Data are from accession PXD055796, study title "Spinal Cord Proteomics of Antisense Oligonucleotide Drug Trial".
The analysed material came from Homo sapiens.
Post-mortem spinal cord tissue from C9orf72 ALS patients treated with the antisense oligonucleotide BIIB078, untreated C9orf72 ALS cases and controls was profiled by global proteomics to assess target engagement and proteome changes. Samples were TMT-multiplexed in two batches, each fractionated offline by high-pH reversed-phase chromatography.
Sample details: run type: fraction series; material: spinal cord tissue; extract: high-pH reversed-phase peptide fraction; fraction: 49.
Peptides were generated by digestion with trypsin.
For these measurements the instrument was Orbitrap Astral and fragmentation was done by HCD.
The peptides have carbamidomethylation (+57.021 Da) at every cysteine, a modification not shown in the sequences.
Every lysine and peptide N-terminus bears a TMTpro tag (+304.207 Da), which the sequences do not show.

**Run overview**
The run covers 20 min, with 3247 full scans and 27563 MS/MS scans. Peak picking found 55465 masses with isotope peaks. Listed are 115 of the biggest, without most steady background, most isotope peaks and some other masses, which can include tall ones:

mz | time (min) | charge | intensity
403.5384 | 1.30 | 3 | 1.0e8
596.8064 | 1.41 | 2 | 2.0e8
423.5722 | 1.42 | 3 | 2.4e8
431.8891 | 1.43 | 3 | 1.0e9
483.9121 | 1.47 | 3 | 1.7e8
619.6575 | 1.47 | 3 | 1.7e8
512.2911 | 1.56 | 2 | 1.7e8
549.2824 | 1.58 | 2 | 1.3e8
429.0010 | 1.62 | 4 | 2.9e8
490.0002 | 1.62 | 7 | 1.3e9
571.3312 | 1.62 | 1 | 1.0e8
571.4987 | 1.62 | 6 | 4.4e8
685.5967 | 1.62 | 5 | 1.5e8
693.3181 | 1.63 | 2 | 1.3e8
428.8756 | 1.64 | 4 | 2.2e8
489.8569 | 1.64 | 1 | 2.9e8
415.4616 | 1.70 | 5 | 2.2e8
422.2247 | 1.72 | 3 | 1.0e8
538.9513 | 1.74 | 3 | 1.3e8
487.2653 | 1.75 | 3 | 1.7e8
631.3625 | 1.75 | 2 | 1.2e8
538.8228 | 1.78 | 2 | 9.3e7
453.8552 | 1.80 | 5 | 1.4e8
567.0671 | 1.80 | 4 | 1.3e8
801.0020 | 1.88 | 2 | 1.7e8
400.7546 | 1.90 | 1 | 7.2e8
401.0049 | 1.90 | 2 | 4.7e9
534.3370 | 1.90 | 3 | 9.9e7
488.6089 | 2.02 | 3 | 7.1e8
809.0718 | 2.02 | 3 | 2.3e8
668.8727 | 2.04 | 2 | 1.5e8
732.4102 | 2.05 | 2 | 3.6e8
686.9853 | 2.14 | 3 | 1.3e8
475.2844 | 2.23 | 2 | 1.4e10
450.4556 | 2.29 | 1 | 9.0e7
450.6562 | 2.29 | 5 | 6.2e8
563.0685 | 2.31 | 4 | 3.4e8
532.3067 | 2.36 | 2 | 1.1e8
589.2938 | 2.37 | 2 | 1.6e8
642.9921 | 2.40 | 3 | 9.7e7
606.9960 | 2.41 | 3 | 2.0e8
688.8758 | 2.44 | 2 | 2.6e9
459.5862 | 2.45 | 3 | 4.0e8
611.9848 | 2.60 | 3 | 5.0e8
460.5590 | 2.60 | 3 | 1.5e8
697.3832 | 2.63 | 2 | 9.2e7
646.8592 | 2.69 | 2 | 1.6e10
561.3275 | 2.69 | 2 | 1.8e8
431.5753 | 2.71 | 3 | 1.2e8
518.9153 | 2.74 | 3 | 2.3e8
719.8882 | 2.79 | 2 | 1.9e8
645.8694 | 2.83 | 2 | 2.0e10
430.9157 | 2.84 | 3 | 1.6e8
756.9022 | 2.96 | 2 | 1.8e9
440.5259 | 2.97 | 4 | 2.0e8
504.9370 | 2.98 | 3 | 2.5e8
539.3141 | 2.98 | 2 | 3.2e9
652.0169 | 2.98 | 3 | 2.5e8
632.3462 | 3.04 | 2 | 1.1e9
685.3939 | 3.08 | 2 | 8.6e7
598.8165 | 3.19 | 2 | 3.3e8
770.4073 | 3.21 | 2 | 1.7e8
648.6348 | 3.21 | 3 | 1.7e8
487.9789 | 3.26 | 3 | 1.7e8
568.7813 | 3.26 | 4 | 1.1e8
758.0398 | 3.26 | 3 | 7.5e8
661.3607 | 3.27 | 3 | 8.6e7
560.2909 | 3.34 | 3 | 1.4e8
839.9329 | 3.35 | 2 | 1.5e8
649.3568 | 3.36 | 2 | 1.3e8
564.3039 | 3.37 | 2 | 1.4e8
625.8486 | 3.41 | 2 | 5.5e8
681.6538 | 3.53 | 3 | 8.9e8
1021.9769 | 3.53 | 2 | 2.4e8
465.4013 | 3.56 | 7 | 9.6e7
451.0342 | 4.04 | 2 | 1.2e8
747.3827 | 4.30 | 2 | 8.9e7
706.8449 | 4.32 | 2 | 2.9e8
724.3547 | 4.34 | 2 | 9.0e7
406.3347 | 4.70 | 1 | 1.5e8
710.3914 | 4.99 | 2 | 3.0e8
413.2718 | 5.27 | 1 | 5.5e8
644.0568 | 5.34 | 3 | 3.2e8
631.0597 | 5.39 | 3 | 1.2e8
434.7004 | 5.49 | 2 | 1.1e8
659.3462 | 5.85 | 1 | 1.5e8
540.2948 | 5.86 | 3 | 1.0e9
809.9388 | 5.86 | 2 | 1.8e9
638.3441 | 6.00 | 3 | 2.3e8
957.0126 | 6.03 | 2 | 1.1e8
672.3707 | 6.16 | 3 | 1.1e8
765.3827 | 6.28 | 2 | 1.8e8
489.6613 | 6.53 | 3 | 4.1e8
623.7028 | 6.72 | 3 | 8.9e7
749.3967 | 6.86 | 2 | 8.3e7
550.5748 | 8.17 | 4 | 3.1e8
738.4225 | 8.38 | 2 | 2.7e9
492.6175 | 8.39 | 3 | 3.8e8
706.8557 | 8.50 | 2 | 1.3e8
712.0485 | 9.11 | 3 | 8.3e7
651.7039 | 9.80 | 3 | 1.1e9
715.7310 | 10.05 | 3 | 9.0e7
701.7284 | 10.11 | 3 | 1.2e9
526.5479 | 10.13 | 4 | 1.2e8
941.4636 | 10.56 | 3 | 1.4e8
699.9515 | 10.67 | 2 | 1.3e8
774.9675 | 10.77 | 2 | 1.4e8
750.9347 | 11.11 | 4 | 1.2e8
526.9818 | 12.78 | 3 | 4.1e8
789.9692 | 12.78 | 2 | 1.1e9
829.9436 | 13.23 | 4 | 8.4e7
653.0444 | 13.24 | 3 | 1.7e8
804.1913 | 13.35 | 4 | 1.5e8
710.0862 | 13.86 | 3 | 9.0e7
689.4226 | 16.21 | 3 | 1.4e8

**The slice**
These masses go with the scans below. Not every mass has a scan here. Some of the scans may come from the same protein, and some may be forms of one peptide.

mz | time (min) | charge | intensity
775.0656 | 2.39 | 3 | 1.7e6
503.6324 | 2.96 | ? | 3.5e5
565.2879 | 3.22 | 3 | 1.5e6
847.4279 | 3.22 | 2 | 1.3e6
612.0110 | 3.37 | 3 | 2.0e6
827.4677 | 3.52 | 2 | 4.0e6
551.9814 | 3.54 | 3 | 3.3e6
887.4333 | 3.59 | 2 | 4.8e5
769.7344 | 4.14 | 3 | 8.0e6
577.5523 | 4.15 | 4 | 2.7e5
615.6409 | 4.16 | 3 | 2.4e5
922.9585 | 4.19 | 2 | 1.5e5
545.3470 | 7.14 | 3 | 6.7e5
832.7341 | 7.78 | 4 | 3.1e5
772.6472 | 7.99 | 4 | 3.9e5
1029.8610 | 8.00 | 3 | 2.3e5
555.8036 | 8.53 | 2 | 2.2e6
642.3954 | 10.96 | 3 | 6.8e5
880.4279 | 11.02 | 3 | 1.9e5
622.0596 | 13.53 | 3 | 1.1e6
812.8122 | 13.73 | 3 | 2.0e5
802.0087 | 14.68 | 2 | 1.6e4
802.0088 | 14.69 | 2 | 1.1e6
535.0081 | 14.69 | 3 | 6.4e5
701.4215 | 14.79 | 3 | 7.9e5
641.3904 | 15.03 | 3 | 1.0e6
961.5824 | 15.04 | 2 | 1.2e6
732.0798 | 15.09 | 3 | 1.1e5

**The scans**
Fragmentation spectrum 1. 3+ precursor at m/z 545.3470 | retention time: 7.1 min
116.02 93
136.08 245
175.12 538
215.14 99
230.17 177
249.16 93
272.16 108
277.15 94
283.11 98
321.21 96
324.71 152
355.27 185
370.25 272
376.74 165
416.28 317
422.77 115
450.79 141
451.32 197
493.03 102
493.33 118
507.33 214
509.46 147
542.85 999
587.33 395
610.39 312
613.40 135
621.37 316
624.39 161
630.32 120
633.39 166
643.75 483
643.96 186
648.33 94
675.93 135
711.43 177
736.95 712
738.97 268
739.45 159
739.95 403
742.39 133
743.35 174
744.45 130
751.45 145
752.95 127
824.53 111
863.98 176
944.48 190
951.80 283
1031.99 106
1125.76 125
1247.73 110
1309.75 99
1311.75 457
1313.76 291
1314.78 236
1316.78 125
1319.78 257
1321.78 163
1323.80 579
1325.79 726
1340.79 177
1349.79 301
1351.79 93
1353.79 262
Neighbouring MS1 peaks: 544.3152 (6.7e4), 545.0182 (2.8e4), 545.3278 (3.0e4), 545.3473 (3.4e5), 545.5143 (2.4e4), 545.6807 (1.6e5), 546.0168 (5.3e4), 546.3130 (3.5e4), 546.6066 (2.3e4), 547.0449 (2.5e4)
Rank 1: KYIAYLVR (confidence 0.98)
Ion assignments:
b4 2+	542.85
y1	175.12
y5	621.37
y3-NH3	370.25
Y immonium	136.08
b3 2+	507.33
b5 2+	624.39
b2 2+	450.79

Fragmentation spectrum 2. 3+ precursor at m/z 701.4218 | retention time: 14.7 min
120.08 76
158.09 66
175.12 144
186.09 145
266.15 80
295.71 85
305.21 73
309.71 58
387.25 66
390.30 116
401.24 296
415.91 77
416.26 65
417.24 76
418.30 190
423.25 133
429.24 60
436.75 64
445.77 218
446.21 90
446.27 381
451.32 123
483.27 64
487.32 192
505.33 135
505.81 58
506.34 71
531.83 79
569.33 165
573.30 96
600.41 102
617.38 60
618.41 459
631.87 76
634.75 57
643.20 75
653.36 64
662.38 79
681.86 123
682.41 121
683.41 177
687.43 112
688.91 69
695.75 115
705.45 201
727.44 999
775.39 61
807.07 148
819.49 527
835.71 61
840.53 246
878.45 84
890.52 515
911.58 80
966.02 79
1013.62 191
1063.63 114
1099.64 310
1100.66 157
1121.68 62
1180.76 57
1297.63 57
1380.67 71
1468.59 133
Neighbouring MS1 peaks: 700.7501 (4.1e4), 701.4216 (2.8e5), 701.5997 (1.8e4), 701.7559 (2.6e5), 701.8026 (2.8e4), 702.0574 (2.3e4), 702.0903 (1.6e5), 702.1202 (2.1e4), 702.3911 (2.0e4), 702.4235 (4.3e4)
Rank 1: LSLSNAISTALPLTQLR (confidence 0.99)
Ion assignments:
y6	727.44
b5	819.49
b6	890.52
b3	618.41
y10	1099.64
y7	840.53
b4	705.45
b2-H2O	487.32
b1	418.30
int(NA)	186.09
y1	175.12
b2	505.33
a1	390.30
prec-NH3 3+	695.75
b4-H2O	687.43
b3-H2O	600.41
cleaved tag	305.21
y1-NH3	158.09
y3	416.26

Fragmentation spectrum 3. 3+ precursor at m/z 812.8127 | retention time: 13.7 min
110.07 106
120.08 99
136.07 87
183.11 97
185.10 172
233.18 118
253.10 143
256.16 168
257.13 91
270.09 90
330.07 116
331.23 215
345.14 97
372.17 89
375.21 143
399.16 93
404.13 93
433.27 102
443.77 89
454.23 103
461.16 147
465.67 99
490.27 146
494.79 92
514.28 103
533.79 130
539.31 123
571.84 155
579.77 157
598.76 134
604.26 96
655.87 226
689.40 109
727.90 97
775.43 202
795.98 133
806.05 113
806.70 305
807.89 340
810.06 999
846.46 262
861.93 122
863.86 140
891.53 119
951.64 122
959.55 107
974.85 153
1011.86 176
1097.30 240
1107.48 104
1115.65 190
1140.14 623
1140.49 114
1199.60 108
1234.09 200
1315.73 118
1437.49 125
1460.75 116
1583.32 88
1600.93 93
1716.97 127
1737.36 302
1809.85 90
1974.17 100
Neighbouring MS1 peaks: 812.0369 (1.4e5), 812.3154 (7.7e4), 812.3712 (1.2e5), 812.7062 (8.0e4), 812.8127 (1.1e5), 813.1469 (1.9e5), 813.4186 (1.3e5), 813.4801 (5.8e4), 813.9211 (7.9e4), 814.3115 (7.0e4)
Rank 1: QNLDALLNQLKSFPAR (confidence 0.90)
Ion assignments:
b5	846.46
b4	775.43
y4	490.27
y11 2+	795.98
b6	959.55
b1	433.27
F immonium	120.08

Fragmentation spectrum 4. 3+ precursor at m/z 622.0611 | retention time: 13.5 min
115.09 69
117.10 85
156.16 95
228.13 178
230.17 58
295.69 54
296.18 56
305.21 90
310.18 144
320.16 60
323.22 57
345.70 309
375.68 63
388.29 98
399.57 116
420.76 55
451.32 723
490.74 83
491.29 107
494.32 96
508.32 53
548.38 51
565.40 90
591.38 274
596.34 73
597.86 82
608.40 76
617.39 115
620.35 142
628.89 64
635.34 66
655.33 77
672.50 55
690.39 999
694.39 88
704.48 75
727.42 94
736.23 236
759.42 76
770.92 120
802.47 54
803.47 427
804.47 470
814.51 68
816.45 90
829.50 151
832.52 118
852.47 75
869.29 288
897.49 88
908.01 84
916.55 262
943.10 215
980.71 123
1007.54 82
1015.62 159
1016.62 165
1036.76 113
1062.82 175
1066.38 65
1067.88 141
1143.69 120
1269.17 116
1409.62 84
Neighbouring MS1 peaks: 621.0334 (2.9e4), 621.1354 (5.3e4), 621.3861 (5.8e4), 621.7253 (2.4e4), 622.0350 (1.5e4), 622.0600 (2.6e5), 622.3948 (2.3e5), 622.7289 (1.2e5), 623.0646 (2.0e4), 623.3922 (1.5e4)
Rank 1: WQALLVQIR(cit)K (confidence 0.90)
Ion assignments:
b3	690.39
y1	451.32
b4	803.47
y2-NH3	591.38
b5	916.55
b6 M+1	1016.62
b6	1015.62
b7	1143.69
y4-NH3	832.52
b1	491.29
cleaved tag	305.21
y2	608.40

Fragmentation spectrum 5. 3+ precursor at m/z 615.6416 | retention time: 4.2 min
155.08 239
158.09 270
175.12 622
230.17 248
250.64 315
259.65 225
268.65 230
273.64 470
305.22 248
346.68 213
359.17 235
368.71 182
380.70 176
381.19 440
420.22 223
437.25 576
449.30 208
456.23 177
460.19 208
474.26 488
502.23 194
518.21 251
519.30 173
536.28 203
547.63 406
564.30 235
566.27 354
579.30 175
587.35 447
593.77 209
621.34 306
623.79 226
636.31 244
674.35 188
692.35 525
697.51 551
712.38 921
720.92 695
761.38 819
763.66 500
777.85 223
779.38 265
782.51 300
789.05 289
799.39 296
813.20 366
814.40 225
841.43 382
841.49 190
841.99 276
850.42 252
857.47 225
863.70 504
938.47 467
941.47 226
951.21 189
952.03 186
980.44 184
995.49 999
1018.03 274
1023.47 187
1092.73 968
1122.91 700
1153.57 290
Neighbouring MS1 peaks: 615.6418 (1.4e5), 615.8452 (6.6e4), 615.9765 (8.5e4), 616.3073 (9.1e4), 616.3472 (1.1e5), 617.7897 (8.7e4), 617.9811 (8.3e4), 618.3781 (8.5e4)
Rank 1: DGSQSAGPEFQYVR (confidence 0.99)
Ion assignments:
y8	995.49
y5	712.38
b5-H2O	761.38
y1	175.12
y3	437.25
b4	692.35
y7	938.47
y6	841.43
y10	1153.57
y1-NH3	158.09
b5	779.38
b6	850.42
cleaved tag	305.22
b3	564.30
y3-NH3	420.22
int(PEFQ)	502.23
b4-H2O	674.35

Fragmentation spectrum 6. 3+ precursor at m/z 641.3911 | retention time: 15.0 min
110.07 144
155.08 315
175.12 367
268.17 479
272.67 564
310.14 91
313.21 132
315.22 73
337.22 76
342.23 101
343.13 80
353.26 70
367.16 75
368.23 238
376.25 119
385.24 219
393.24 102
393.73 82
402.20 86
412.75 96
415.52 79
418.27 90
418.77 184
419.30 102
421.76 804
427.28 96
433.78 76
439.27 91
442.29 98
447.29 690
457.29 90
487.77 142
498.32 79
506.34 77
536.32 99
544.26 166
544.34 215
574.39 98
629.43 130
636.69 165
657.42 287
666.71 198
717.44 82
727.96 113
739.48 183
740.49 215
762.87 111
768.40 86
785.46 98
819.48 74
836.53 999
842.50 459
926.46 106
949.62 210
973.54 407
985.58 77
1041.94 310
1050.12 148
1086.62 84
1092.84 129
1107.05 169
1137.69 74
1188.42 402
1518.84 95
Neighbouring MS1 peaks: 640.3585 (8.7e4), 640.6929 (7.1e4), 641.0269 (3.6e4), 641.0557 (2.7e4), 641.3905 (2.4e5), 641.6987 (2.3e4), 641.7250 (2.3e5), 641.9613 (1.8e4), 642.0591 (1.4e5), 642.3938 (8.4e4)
Rank 1: AAPLQGMLPGLLAPLR (confidence 0.99)
Ion assignments:
y8	836.53
b2	447.29
int(LPG)	268.17
b6	842.50
b7	973.54
y1	175.12
b4	657.42
y3-NH3	368.23
b3	544.34
y9	949.62
y8 2+	418.77
y7	739.48
a4	629.43
b1	376.25
a2	419.30
y4-NH3	439.27
b8	1086.62

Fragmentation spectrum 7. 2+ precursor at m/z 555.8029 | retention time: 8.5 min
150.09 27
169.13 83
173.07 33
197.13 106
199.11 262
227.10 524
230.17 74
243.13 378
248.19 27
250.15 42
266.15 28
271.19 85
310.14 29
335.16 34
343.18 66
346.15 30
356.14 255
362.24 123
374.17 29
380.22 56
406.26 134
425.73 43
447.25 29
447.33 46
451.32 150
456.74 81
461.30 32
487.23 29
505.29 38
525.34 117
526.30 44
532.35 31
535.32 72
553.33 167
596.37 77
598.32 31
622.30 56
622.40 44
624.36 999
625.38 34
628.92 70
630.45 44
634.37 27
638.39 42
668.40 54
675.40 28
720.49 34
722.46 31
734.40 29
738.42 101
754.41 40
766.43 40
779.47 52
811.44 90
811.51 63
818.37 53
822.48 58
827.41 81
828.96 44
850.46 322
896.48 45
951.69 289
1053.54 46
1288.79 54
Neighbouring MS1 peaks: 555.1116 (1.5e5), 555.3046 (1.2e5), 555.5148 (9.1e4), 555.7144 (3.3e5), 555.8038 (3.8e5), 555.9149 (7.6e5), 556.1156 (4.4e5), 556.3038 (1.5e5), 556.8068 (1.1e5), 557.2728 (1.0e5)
Rank 1: TFAPEEI (confidence 0.85); else something unlisted (confidence 0.15)
Ion assignments:
b3	624.36
y2-H2O	243.13
b5	850.46
int(PEE)	356.14
b2	553.33
b1	406.26
a3	596.37
y4	487.23

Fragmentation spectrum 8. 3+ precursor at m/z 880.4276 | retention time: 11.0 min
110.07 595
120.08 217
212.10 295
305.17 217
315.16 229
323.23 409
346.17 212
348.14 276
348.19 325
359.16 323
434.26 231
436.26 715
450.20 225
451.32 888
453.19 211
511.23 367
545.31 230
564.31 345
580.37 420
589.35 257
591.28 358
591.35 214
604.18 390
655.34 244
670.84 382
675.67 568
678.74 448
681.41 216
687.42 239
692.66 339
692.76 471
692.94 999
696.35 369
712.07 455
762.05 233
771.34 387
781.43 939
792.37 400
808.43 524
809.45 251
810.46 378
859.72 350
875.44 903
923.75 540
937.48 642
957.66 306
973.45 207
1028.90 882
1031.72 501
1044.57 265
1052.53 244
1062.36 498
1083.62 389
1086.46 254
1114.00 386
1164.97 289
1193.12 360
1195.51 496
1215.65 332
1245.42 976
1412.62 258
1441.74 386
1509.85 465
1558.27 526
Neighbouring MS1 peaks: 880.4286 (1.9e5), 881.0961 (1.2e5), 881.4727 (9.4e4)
Rank 1: MQMLEDEDDLAYAETEK (confidence 0.99)
Ion assignments:
y1	451.32
b1	436.26
b5	937.48
b4	808.43
y2	580.37
y4	810.46
b2	564.31
y15 3+	692.66
y6	1044.57
y3	681.41

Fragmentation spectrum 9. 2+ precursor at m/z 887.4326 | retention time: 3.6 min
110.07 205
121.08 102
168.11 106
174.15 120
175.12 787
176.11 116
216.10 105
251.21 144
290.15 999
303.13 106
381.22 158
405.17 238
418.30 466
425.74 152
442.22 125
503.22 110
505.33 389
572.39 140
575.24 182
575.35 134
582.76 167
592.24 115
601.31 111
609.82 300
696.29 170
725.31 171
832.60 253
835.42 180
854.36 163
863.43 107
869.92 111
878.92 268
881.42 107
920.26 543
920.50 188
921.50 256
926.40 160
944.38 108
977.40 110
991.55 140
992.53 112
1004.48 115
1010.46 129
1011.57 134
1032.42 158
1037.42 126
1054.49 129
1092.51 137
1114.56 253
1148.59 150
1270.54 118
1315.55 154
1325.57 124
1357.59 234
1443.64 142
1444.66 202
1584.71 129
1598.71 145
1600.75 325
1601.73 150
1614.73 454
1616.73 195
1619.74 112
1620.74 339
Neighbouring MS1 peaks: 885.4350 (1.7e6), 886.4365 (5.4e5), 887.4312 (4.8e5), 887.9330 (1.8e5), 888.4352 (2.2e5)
Rank 1: LSSQEAASSFGDDR (confidence 0.99)
Ion assignments:
y2	290.15
y1	175.12
b1	418.30
b2	505.33
prec-NH3 2+	878.92
y3	405.17
b6	920.50
y6	696.29
y11-H2O 2+	582.76
y8	854.36
b9-NH3	1148.59
b7	991.55
y10-NH3	1037.42
y5-NH3	592.24
int(SSQ)	303.13

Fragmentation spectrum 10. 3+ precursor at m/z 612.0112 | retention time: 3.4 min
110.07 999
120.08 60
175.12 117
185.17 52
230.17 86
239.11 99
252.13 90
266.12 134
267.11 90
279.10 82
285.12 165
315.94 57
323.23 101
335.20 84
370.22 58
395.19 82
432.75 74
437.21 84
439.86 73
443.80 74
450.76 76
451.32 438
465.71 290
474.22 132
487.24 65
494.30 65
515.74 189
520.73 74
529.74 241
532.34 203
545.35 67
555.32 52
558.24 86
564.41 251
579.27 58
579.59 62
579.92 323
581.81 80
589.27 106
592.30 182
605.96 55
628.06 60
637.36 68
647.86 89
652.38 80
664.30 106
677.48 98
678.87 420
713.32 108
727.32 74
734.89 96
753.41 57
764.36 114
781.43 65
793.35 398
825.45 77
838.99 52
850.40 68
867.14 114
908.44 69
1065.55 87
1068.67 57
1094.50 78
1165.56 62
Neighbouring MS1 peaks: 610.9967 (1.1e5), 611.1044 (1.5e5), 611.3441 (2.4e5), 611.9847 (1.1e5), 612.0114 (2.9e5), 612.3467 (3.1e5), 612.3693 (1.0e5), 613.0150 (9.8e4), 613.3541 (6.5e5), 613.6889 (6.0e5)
Rank 1: EDDEHQVIIK (confidence 0.99)
Ion assignments:
H immonium	110.07
y1	451.32
b4	793.35
b5 2+	465.71
y2	564.41
b6 2+	529.74
b3	664.30
y3	677.48
b6-H2O 2+	520.73
b7 2+	579.27

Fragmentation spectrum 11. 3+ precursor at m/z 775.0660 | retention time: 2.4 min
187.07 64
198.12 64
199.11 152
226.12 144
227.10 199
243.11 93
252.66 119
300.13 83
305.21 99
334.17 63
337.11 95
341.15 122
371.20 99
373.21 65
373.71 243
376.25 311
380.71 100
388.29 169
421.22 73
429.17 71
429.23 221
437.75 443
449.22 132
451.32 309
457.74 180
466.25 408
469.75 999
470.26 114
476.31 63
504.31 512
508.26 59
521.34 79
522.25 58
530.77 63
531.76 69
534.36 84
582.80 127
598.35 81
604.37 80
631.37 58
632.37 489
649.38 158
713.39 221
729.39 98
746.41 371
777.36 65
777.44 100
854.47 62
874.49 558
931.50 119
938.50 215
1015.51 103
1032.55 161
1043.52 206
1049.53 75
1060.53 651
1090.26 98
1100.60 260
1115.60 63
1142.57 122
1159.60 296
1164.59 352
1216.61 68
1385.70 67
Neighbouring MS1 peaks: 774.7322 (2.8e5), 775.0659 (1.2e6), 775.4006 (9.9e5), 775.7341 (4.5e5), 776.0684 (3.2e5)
Rank 1: AQQNQGEVPEPQDM(ox)K (confidence 0.99)
Ion assignments:
y5 2+	469.75
b7	1060.53
b2	504.31
b3	632.37
y5-CH4SO 2+	437.75
b4	746.41
y7	1164.59
b1	376.25
y1	451.32
b8	1159.60
y7-CH4SO	1100.60
y3	713.39
y5	938.50
b7-NH3	1043.52
int(PE)	227.10
y3-CH4SO	649.38
int(PE-CO)	199.11
int(PQ)	226.12
y7 2+	582.80
b8-NH3	1142.57
int(PQD)	341.15
b6	931.50
y4-CH4SO	777.44
cleaved tag	305.21
b4-NH3	729.39
int(QN)	243.11
y2-CH4SO	534.36
int(NQG)	300.13
y2	598.35
a3	604.37
y6-H2O	1049.53
y4 2+	421.22
int(NQGE)	429.17
b10	1385.70
int(GE)	187.07
int(PQ-CO)	198.12
a2	476.31

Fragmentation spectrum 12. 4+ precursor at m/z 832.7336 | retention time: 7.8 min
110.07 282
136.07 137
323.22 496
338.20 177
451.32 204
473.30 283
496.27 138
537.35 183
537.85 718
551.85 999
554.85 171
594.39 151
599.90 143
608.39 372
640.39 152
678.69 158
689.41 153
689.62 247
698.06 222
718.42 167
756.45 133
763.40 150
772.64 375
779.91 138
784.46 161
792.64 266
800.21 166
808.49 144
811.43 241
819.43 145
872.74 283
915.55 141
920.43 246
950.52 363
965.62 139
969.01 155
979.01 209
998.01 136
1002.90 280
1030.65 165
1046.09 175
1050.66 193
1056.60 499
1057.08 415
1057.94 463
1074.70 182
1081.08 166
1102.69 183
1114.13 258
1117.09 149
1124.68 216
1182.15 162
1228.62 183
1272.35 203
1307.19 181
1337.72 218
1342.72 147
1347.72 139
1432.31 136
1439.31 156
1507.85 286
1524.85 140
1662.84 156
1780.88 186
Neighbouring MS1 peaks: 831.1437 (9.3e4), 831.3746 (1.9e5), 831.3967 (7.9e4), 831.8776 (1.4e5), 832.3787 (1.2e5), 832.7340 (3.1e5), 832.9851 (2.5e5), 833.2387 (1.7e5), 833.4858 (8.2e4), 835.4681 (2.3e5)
Rank 1: unassigned

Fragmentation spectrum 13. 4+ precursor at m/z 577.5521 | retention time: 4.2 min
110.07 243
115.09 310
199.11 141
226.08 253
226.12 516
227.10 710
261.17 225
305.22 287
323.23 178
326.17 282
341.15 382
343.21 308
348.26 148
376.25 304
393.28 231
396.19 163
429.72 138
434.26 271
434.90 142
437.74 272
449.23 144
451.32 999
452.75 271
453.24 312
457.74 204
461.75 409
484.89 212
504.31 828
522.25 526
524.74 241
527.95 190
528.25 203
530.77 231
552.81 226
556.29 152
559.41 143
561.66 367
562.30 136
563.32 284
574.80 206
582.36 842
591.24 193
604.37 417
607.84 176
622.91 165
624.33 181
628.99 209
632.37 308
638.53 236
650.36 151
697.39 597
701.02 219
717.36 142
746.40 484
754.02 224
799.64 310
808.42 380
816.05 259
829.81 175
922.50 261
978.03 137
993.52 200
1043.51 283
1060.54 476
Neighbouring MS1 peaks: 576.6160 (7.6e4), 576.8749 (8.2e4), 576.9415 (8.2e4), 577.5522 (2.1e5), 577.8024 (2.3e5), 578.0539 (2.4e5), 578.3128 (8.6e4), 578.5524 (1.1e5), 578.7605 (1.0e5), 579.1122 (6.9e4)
Relative to scan 11, this peptide measures about 16.00 Da lighter. Shared peaks include that scan's b1, b2, b3, b4, b7 and y1. Shifted by that mass, divided by the ion's charge: scan 11's y2 to 582.36, y3 to 697.39, y5 to 922.50, y5 2+ to 461.75, y7 2+ to 574.80.
Rank 1: AQQNQGEVPEPQDMK (confidence 0.99)
Ion assignments:
y1	451.32
y2	582.36
b2	504.31
int(PE)	227.10
y3	697.39
int(PQ)	226.12
b4	746.40
b7	1060.54
a3	604.37
y5 2+	461.75
int(PQD)	341.15
y4-NH3	808.42
y5-NH3 2+	453.24
b3	632.37
b1	376.25
cleaved tag	305.22
b7-NH3	1043.51
int(EVP)	326.17
y5-H2O 2+	452.75
y5	922.50
y7 2+	574.80
y8 2+	624.33
a1	348.26
y10 2+	717.36
int(PE-CO)	199.11

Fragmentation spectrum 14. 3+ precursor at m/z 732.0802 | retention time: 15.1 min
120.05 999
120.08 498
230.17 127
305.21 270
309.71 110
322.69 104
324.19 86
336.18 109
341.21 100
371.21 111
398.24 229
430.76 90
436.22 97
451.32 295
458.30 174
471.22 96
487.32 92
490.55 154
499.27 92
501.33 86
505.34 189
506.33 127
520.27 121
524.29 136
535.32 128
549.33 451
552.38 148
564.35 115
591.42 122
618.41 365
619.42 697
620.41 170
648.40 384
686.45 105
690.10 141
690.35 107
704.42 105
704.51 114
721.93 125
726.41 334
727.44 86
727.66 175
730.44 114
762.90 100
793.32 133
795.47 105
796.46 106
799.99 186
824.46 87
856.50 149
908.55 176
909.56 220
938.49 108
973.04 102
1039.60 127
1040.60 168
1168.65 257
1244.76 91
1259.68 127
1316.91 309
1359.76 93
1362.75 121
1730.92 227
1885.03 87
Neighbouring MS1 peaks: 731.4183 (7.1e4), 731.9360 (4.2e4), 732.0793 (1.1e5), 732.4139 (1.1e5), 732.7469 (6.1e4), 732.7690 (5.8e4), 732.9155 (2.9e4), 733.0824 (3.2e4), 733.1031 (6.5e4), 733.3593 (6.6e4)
Rank 1: unassigned

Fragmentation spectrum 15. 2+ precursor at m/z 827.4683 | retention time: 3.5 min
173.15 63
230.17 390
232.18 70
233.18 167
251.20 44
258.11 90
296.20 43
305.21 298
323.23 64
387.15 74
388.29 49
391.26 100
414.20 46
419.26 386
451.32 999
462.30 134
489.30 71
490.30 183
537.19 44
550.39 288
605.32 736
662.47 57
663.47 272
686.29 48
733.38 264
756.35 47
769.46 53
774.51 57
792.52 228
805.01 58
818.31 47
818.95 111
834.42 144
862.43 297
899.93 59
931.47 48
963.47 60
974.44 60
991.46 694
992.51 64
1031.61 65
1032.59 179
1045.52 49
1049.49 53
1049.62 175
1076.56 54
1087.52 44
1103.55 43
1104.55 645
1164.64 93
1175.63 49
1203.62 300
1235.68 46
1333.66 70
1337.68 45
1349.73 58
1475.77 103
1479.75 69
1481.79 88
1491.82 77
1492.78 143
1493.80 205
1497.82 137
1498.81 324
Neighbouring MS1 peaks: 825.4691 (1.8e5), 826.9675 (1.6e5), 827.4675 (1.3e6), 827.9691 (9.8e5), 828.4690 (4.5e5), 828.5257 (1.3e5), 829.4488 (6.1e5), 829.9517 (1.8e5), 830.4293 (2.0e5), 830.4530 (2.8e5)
Rank 1: NADQEELVK (confidence 0.99)
Ion assignments:
y1	451.32
b3	605.32
b6	991.46
b7	1104.55
b1	419.26
b8	1203.62
cleaved tag	305.21
b5	862.43
y2	550.39
y3	663.47
b4	733.38
y4	792.52
b2	490.30
y6-NH3	1032.59
y6	1049.62
a5	834.42
a2	462.30
prec-NH3 2+	818.95
a1	391.26
y7	1164.64
int(QE)	258.11
int(QEE)	387.15
y6-H2O	1031.61
a6	963.47
b6-NH3	974.44
y4-H2O	774.51
a7	1076.56
a8	1175.63
y8	1235.68
b7-NH3	1087.52

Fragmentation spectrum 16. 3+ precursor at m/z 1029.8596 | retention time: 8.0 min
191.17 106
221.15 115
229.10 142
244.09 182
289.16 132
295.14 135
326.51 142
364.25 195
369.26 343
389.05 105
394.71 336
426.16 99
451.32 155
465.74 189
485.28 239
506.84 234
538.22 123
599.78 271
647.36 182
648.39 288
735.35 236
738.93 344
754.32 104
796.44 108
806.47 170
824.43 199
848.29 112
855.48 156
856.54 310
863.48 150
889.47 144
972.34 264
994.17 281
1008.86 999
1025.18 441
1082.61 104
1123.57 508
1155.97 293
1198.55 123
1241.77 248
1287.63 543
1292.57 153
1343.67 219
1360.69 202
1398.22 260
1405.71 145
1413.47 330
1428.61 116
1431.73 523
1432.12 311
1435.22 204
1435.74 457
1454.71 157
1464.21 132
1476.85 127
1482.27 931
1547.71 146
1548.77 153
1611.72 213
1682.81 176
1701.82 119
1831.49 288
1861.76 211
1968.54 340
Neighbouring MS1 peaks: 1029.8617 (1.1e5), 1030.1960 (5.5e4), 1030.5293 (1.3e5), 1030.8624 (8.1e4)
Rank 1: M(ox)QMLEDEDDLAYAETEKK (confidence 0.30); else MQM(ox)LEDEDDLAYAETEKK (confidence 0.25); else something unlisted (confidence 0.45)
Ion assignments for the leading candidate:
y14-H2O 2+	1123.57
y7 2+	738.93
y6-H2O 2+	648.39
y3 2+	506.84
b11	1611.72
b4	824.43
y1	451.32
b5-CH4SO	889.47
y7	1476.85
a4	796.44

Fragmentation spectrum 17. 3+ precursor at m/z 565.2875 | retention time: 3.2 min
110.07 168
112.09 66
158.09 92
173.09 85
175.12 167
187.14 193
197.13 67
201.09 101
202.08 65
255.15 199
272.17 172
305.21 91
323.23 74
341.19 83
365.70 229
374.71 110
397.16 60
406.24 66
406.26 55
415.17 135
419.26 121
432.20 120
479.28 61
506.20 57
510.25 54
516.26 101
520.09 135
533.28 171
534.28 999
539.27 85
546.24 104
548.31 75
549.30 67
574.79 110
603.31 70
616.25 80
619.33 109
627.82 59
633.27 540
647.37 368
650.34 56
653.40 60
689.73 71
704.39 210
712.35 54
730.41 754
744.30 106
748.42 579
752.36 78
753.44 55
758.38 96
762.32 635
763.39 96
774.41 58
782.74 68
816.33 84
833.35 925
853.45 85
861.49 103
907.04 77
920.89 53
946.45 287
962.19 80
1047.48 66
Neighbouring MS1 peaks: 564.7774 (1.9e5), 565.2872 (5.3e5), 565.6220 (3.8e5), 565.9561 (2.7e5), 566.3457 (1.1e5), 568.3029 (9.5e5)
Rank 1: NDLTIAESNCPR (confidence 0.99)
Ion assignments:
b2	534.28
y7	833.35
b4-H2O	730.41
y6	762.32
b4	748.42
y5	633.27
b3	647.37
y8	946.45
y2-NH3	255.15
y2	272.17
y1	175.12
y3-NH3	415.17
b1	419.26
y3	432.20
y6-H2O	744.30
y4	546.24
b5	861.49
int(AE)	201.09
y1-NH3	158.09
cleaved tag	305.21
int(AE-CO)	173.09
y7-NH3	816.33
y5-NH3	616.25
R-NH3 immonium	112.09
y9	1047.48
int(SN)	202.08

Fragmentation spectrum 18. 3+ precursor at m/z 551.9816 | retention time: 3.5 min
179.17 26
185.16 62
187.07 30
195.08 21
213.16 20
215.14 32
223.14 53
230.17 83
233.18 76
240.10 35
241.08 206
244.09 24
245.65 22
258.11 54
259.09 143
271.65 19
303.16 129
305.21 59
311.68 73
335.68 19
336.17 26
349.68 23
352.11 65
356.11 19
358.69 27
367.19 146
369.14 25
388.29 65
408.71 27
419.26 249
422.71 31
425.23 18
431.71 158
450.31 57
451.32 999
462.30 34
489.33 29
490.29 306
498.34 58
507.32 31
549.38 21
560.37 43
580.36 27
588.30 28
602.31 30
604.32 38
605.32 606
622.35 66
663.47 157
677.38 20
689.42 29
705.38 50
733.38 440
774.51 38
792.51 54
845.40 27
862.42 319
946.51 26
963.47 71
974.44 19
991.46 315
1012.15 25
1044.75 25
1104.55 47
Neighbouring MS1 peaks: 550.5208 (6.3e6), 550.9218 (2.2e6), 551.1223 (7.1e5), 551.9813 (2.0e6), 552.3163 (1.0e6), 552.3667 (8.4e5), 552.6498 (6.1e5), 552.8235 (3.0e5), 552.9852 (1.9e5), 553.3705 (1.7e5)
The same neutral mass as scan 15, in a different charge state and at about the same time. Shared peaks include scan 15's b3, b4, b5, b6, b7, y1, y3 and y4.
Rank 1: NADQEELVK (confidence 0.99)
Ion assignments:
y1	451.32
b3	605.32
b4	733.38
b5	862.42
b6	991.46
b2	490.29
b1	419.26
int(EE-H2O)	241.08
y3	663.47
int(EE)	259.09
a6	963.47
int(LV-CO)	185.16
cleaved tag	305.21
y4	792.51
int(QE)	258.11
a4	705.38
b7	1104.55
y4-H2O	774.51
int(QE-H2O)	240.10
int(AD)	187.07
b3-NH3	588.30
b5-NH3	845.40
int(DQ)	244.09
int(LV)	213.16
b6-NH3	974.44

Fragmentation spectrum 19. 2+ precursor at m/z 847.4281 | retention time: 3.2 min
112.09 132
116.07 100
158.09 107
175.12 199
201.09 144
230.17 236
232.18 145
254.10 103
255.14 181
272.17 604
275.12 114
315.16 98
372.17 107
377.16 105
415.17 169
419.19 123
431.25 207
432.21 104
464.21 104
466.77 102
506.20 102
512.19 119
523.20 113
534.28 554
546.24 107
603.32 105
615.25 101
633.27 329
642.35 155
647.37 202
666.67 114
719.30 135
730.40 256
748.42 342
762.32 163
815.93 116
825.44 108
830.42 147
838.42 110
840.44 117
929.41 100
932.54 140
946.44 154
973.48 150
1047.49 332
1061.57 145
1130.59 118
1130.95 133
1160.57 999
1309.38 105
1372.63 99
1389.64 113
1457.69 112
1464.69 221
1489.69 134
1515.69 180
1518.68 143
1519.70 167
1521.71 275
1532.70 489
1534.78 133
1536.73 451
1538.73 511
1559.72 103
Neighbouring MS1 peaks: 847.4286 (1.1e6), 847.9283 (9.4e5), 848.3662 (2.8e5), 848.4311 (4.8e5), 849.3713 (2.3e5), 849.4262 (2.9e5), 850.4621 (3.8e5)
Same neutral mass as scan 17, in a different charge state and at about the same time. Recurring here: that scan's y1, y2, y3, y4, y5, y6, y8 and y9.
Rank 1: NDLTIAESNCPR (confidence 0.99)
Ion assignments:
y10	1160.57
y2	272.17
b2	534.28
b4	748.42
y9	1047.49
y5	633.27
b4-H2O	730.40
b3	647.37
y1	175.12
y2-NH3	255.14
y3-NH3	415.17
y6	762.32
y8	946.44
b7	1061.57
int(AE)	201.09
b6	932.54
R-NH3 immonium	112.09
b8-H2O	1130.59
prec-H2O 2+	838.42
y1-NH3	158.09
y4	546.24
y3	432.21
y8-NH3	929.41

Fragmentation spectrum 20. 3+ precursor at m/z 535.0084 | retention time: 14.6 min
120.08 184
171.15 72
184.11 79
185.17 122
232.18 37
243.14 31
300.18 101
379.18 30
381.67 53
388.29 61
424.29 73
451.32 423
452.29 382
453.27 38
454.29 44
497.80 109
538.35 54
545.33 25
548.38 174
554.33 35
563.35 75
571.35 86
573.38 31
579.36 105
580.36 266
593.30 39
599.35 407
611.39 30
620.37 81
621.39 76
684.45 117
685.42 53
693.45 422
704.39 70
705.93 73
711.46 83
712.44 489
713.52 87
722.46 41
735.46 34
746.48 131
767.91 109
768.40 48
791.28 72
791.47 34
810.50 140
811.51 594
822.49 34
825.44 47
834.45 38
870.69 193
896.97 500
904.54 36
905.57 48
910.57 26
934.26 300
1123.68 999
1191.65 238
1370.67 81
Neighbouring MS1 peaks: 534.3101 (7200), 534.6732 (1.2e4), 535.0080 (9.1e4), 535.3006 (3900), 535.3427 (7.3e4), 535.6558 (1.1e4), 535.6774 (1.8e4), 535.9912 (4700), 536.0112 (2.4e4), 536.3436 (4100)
Rank 1: FFLVVIEK (confidence 0.99)
Ion assignments:
b4	811.51
b3	712.44
y1	451.32
y3	693.45
b2	599.35
b1	452.29
y2	580.36
F immonium	120.08
a3	684.45
a2	571.35
a1	424.29
b5	910.57

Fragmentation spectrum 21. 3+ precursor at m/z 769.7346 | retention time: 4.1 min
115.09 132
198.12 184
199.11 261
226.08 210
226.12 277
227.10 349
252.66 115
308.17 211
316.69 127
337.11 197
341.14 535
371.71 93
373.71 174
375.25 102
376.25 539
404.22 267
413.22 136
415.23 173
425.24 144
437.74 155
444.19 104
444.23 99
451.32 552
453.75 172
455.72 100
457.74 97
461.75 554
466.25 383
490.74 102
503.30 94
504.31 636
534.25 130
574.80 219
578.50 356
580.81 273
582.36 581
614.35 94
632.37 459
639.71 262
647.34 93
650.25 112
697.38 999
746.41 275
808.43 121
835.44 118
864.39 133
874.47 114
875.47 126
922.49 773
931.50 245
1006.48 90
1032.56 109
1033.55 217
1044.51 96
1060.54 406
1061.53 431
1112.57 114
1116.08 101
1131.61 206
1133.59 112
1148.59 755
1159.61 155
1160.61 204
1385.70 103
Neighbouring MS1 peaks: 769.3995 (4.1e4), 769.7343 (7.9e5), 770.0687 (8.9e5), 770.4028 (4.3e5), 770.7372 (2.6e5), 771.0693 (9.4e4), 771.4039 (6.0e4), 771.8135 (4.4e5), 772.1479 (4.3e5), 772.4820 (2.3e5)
Same neutral mass as scan 13, at another charge and at about the same time. Shared peaks include that scan's b4, b7, y1, y2, y3, y5, y5 2+ and y7 2+.
Rank 1: AQQNQGEVPEPQDMK (confidence 0.99)
Ion assignments:
y3	697.38
y5	922.49
y7	1148.59
b2	504.31
y2	582.36
y5 2+	461.75
y1	451.32
b1	376.25
int(PQD)	341.14
b3	632.37
b7	1060.54
int(PE)	227.10
int(PQ)	226.12
b4	746.41
y4-H2O 2+	404.22
int(PE-CO)	199.11
b6	931.50
y7 2+	574.80
y6-H2O	1033.55
b8 M+1	1160.61
int(PQ-CO)	198.12
b8	1159.61
y4 2+	413.22
b5 M+1	875.47
y4-NH3	808.43
b5	874.47
b10	1385.70
b3-H2O	614.35

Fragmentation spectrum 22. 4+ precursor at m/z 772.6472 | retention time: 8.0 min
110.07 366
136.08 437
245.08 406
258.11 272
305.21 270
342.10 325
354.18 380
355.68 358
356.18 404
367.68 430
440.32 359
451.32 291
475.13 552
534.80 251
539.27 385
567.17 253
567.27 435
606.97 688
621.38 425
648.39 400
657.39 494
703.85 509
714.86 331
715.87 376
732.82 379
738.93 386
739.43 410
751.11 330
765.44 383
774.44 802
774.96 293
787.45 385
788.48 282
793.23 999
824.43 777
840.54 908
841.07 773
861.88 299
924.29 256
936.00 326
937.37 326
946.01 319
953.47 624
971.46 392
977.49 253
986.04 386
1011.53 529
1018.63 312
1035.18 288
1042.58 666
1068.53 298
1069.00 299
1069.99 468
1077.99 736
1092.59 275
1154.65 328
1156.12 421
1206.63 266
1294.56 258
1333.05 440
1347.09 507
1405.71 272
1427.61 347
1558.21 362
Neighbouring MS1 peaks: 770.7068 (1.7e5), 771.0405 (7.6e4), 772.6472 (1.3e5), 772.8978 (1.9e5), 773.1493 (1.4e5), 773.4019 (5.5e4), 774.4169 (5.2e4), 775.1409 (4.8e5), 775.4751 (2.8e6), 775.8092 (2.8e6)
Rank 1: M(ox)QMLEDEDDLAYAETEKK (confidence 0.55); else MQM(ox)LEDEDDLAYAETEKK (confidence 0.30)
Ion assignments for the leading candidate:
y8 2+	774.44
b4	824.43
b5	953.47
int(DEDD)	475.13
y6 2+	657.39
Y immonium	136.08
y7 2+ M+1	739.43
y6-H2O 2+	648.39
y7 2+	738.93
y8-H2O 2+	765.44
b9	1427.61
y11 2+	946.01
y1	451.32
cleaved tag	305.21
b8-H2O	1294.56

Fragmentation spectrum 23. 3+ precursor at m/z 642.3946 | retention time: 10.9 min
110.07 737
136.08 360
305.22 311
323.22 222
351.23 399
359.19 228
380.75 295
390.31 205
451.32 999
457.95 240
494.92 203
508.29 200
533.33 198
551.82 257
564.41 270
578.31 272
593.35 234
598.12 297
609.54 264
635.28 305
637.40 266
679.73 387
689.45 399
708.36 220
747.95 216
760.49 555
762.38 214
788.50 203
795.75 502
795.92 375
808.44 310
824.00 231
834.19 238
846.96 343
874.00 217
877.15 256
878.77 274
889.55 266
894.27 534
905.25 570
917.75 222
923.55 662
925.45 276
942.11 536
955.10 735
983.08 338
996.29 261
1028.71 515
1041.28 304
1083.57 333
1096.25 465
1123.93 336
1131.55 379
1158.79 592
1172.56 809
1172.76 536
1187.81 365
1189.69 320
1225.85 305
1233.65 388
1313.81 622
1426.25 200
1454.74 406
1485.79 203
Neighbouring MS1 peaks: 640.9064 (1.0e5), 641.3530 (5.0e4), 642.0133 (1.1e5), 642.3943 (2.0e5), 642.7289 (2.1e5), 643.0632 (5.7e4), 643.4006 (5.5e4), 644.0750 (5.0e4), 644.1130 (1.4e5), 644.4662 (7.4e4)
Rank 1: LLSAAYITSHLK (confidence 0.99)
Ion assignments:
y1	451.32
H immonium	110.07
b6	923.55
b5	760.49
b4	689.45
y3 2+	351.23
Y immonium	136.08
cleaved tag	305.22
y2	564.41
y5	889.55
a1	390.31
y4	788.50

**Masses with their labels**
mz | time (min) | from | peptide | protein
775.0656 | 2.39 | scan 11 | AQQNQGEVPEPQDM(ox)K | DYNC1H1
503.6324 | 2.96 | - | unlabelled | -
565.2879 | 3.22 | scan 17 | NDLTIAESNCPR | COL6A3
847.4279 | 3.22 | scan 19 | NDLTIAESNCPR | COL6A3
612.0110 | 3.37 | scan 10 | EDDEHQVIIK | DMXL2
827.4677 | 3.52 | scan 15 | NADQEELVK | COL6A3
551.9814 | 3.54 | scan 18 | NADQEELVK | COL6A3
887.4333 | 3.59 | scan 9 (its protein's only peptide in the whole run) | LSSQEAASSFGDDR | PCCA (rests on one peptide)
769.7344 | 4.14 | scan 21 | AQQNQGEVPEPQDMK | DYNC1H1
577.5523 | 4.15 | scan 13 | AQQNQGEVPEPQDMK | DYNC1H1
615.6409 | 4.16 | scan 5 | DGSQSAGPEFQYVR | COL6A3
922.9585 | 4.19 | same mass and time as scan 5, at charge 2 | DGSQSAGPEFQYVR | COL6A3
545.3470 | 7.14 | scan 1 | KYIAYLVR | COL6A3
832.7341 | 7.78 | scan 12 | unlabelled | -
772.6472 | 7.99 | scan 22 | M(ox)QMLEDEDDLAYAETEKK (site uncertain) | DYNC1H1
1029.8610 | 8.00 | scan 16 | M(ox)QMLEDEDDLAYAETEKK (only a guess) | DYNC1H1, if the peptide is right
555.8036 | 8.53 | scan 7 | TFAPEEI | HSPA5
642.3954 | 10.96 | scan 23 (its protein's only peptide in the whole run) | LLSAAYITSHLK | VEZF1 (rests on one peptide)
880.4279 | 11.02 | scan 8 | MQMLEDEDDLAYAETEK | DYNC1H1
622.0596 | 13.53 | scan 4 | WQALLVQIR(cit)K | DYNC1H1
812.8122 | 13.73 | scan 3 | QNLDALLNQLKSFPAR | DYNC1H1
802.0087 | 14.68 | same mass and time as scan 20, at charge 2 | FFLVVIEK | DMXL2
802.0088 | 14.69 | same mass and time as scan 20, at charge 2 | FFLVVIEK | DMXL2
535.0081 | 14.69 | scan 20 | FFLVVIEK | DMXL2
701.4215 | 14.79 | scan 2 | LSLSNAISTALPLTQLR | DYNC1H1
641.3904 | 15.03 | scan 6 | AAPLQGMLPGLLAPLR | COL6A3
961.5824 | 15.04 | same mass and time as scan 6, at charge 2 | AAPLQGMLPGLLAPLR | COL6A3
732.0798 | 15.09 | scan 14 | unlabelled | -

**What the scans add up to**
- Scans 1, 5, 6, 15, 17, 18 and 19: 5 peptides of Collagen alpha-3(VI) chain (COL6A3, P12111). These scans cover residues 610-625, 1239-1252, 1372-1380, 2430-2441 and 2640-2647 of its 3177 residues.
- Scans 2, 3, 4, 8, 11, 13, 21 and 22: 6 peptides of Cytoplasmic dynein 1 heavy chain 1 (DYNC1H1, Q14204). These scans cover residues 492-506, 1079-1088, 1361-1376, 4346-4363 and 4575-4591 of its 4646 residues. Scan 16 may belong here too.
- Scans 10 and 20: 2 peptides of DmX-like protein 2 (DMXL2, Q8TDJ6). These scans cover residues 892-899 and 1822-1831 of its 3036 residues.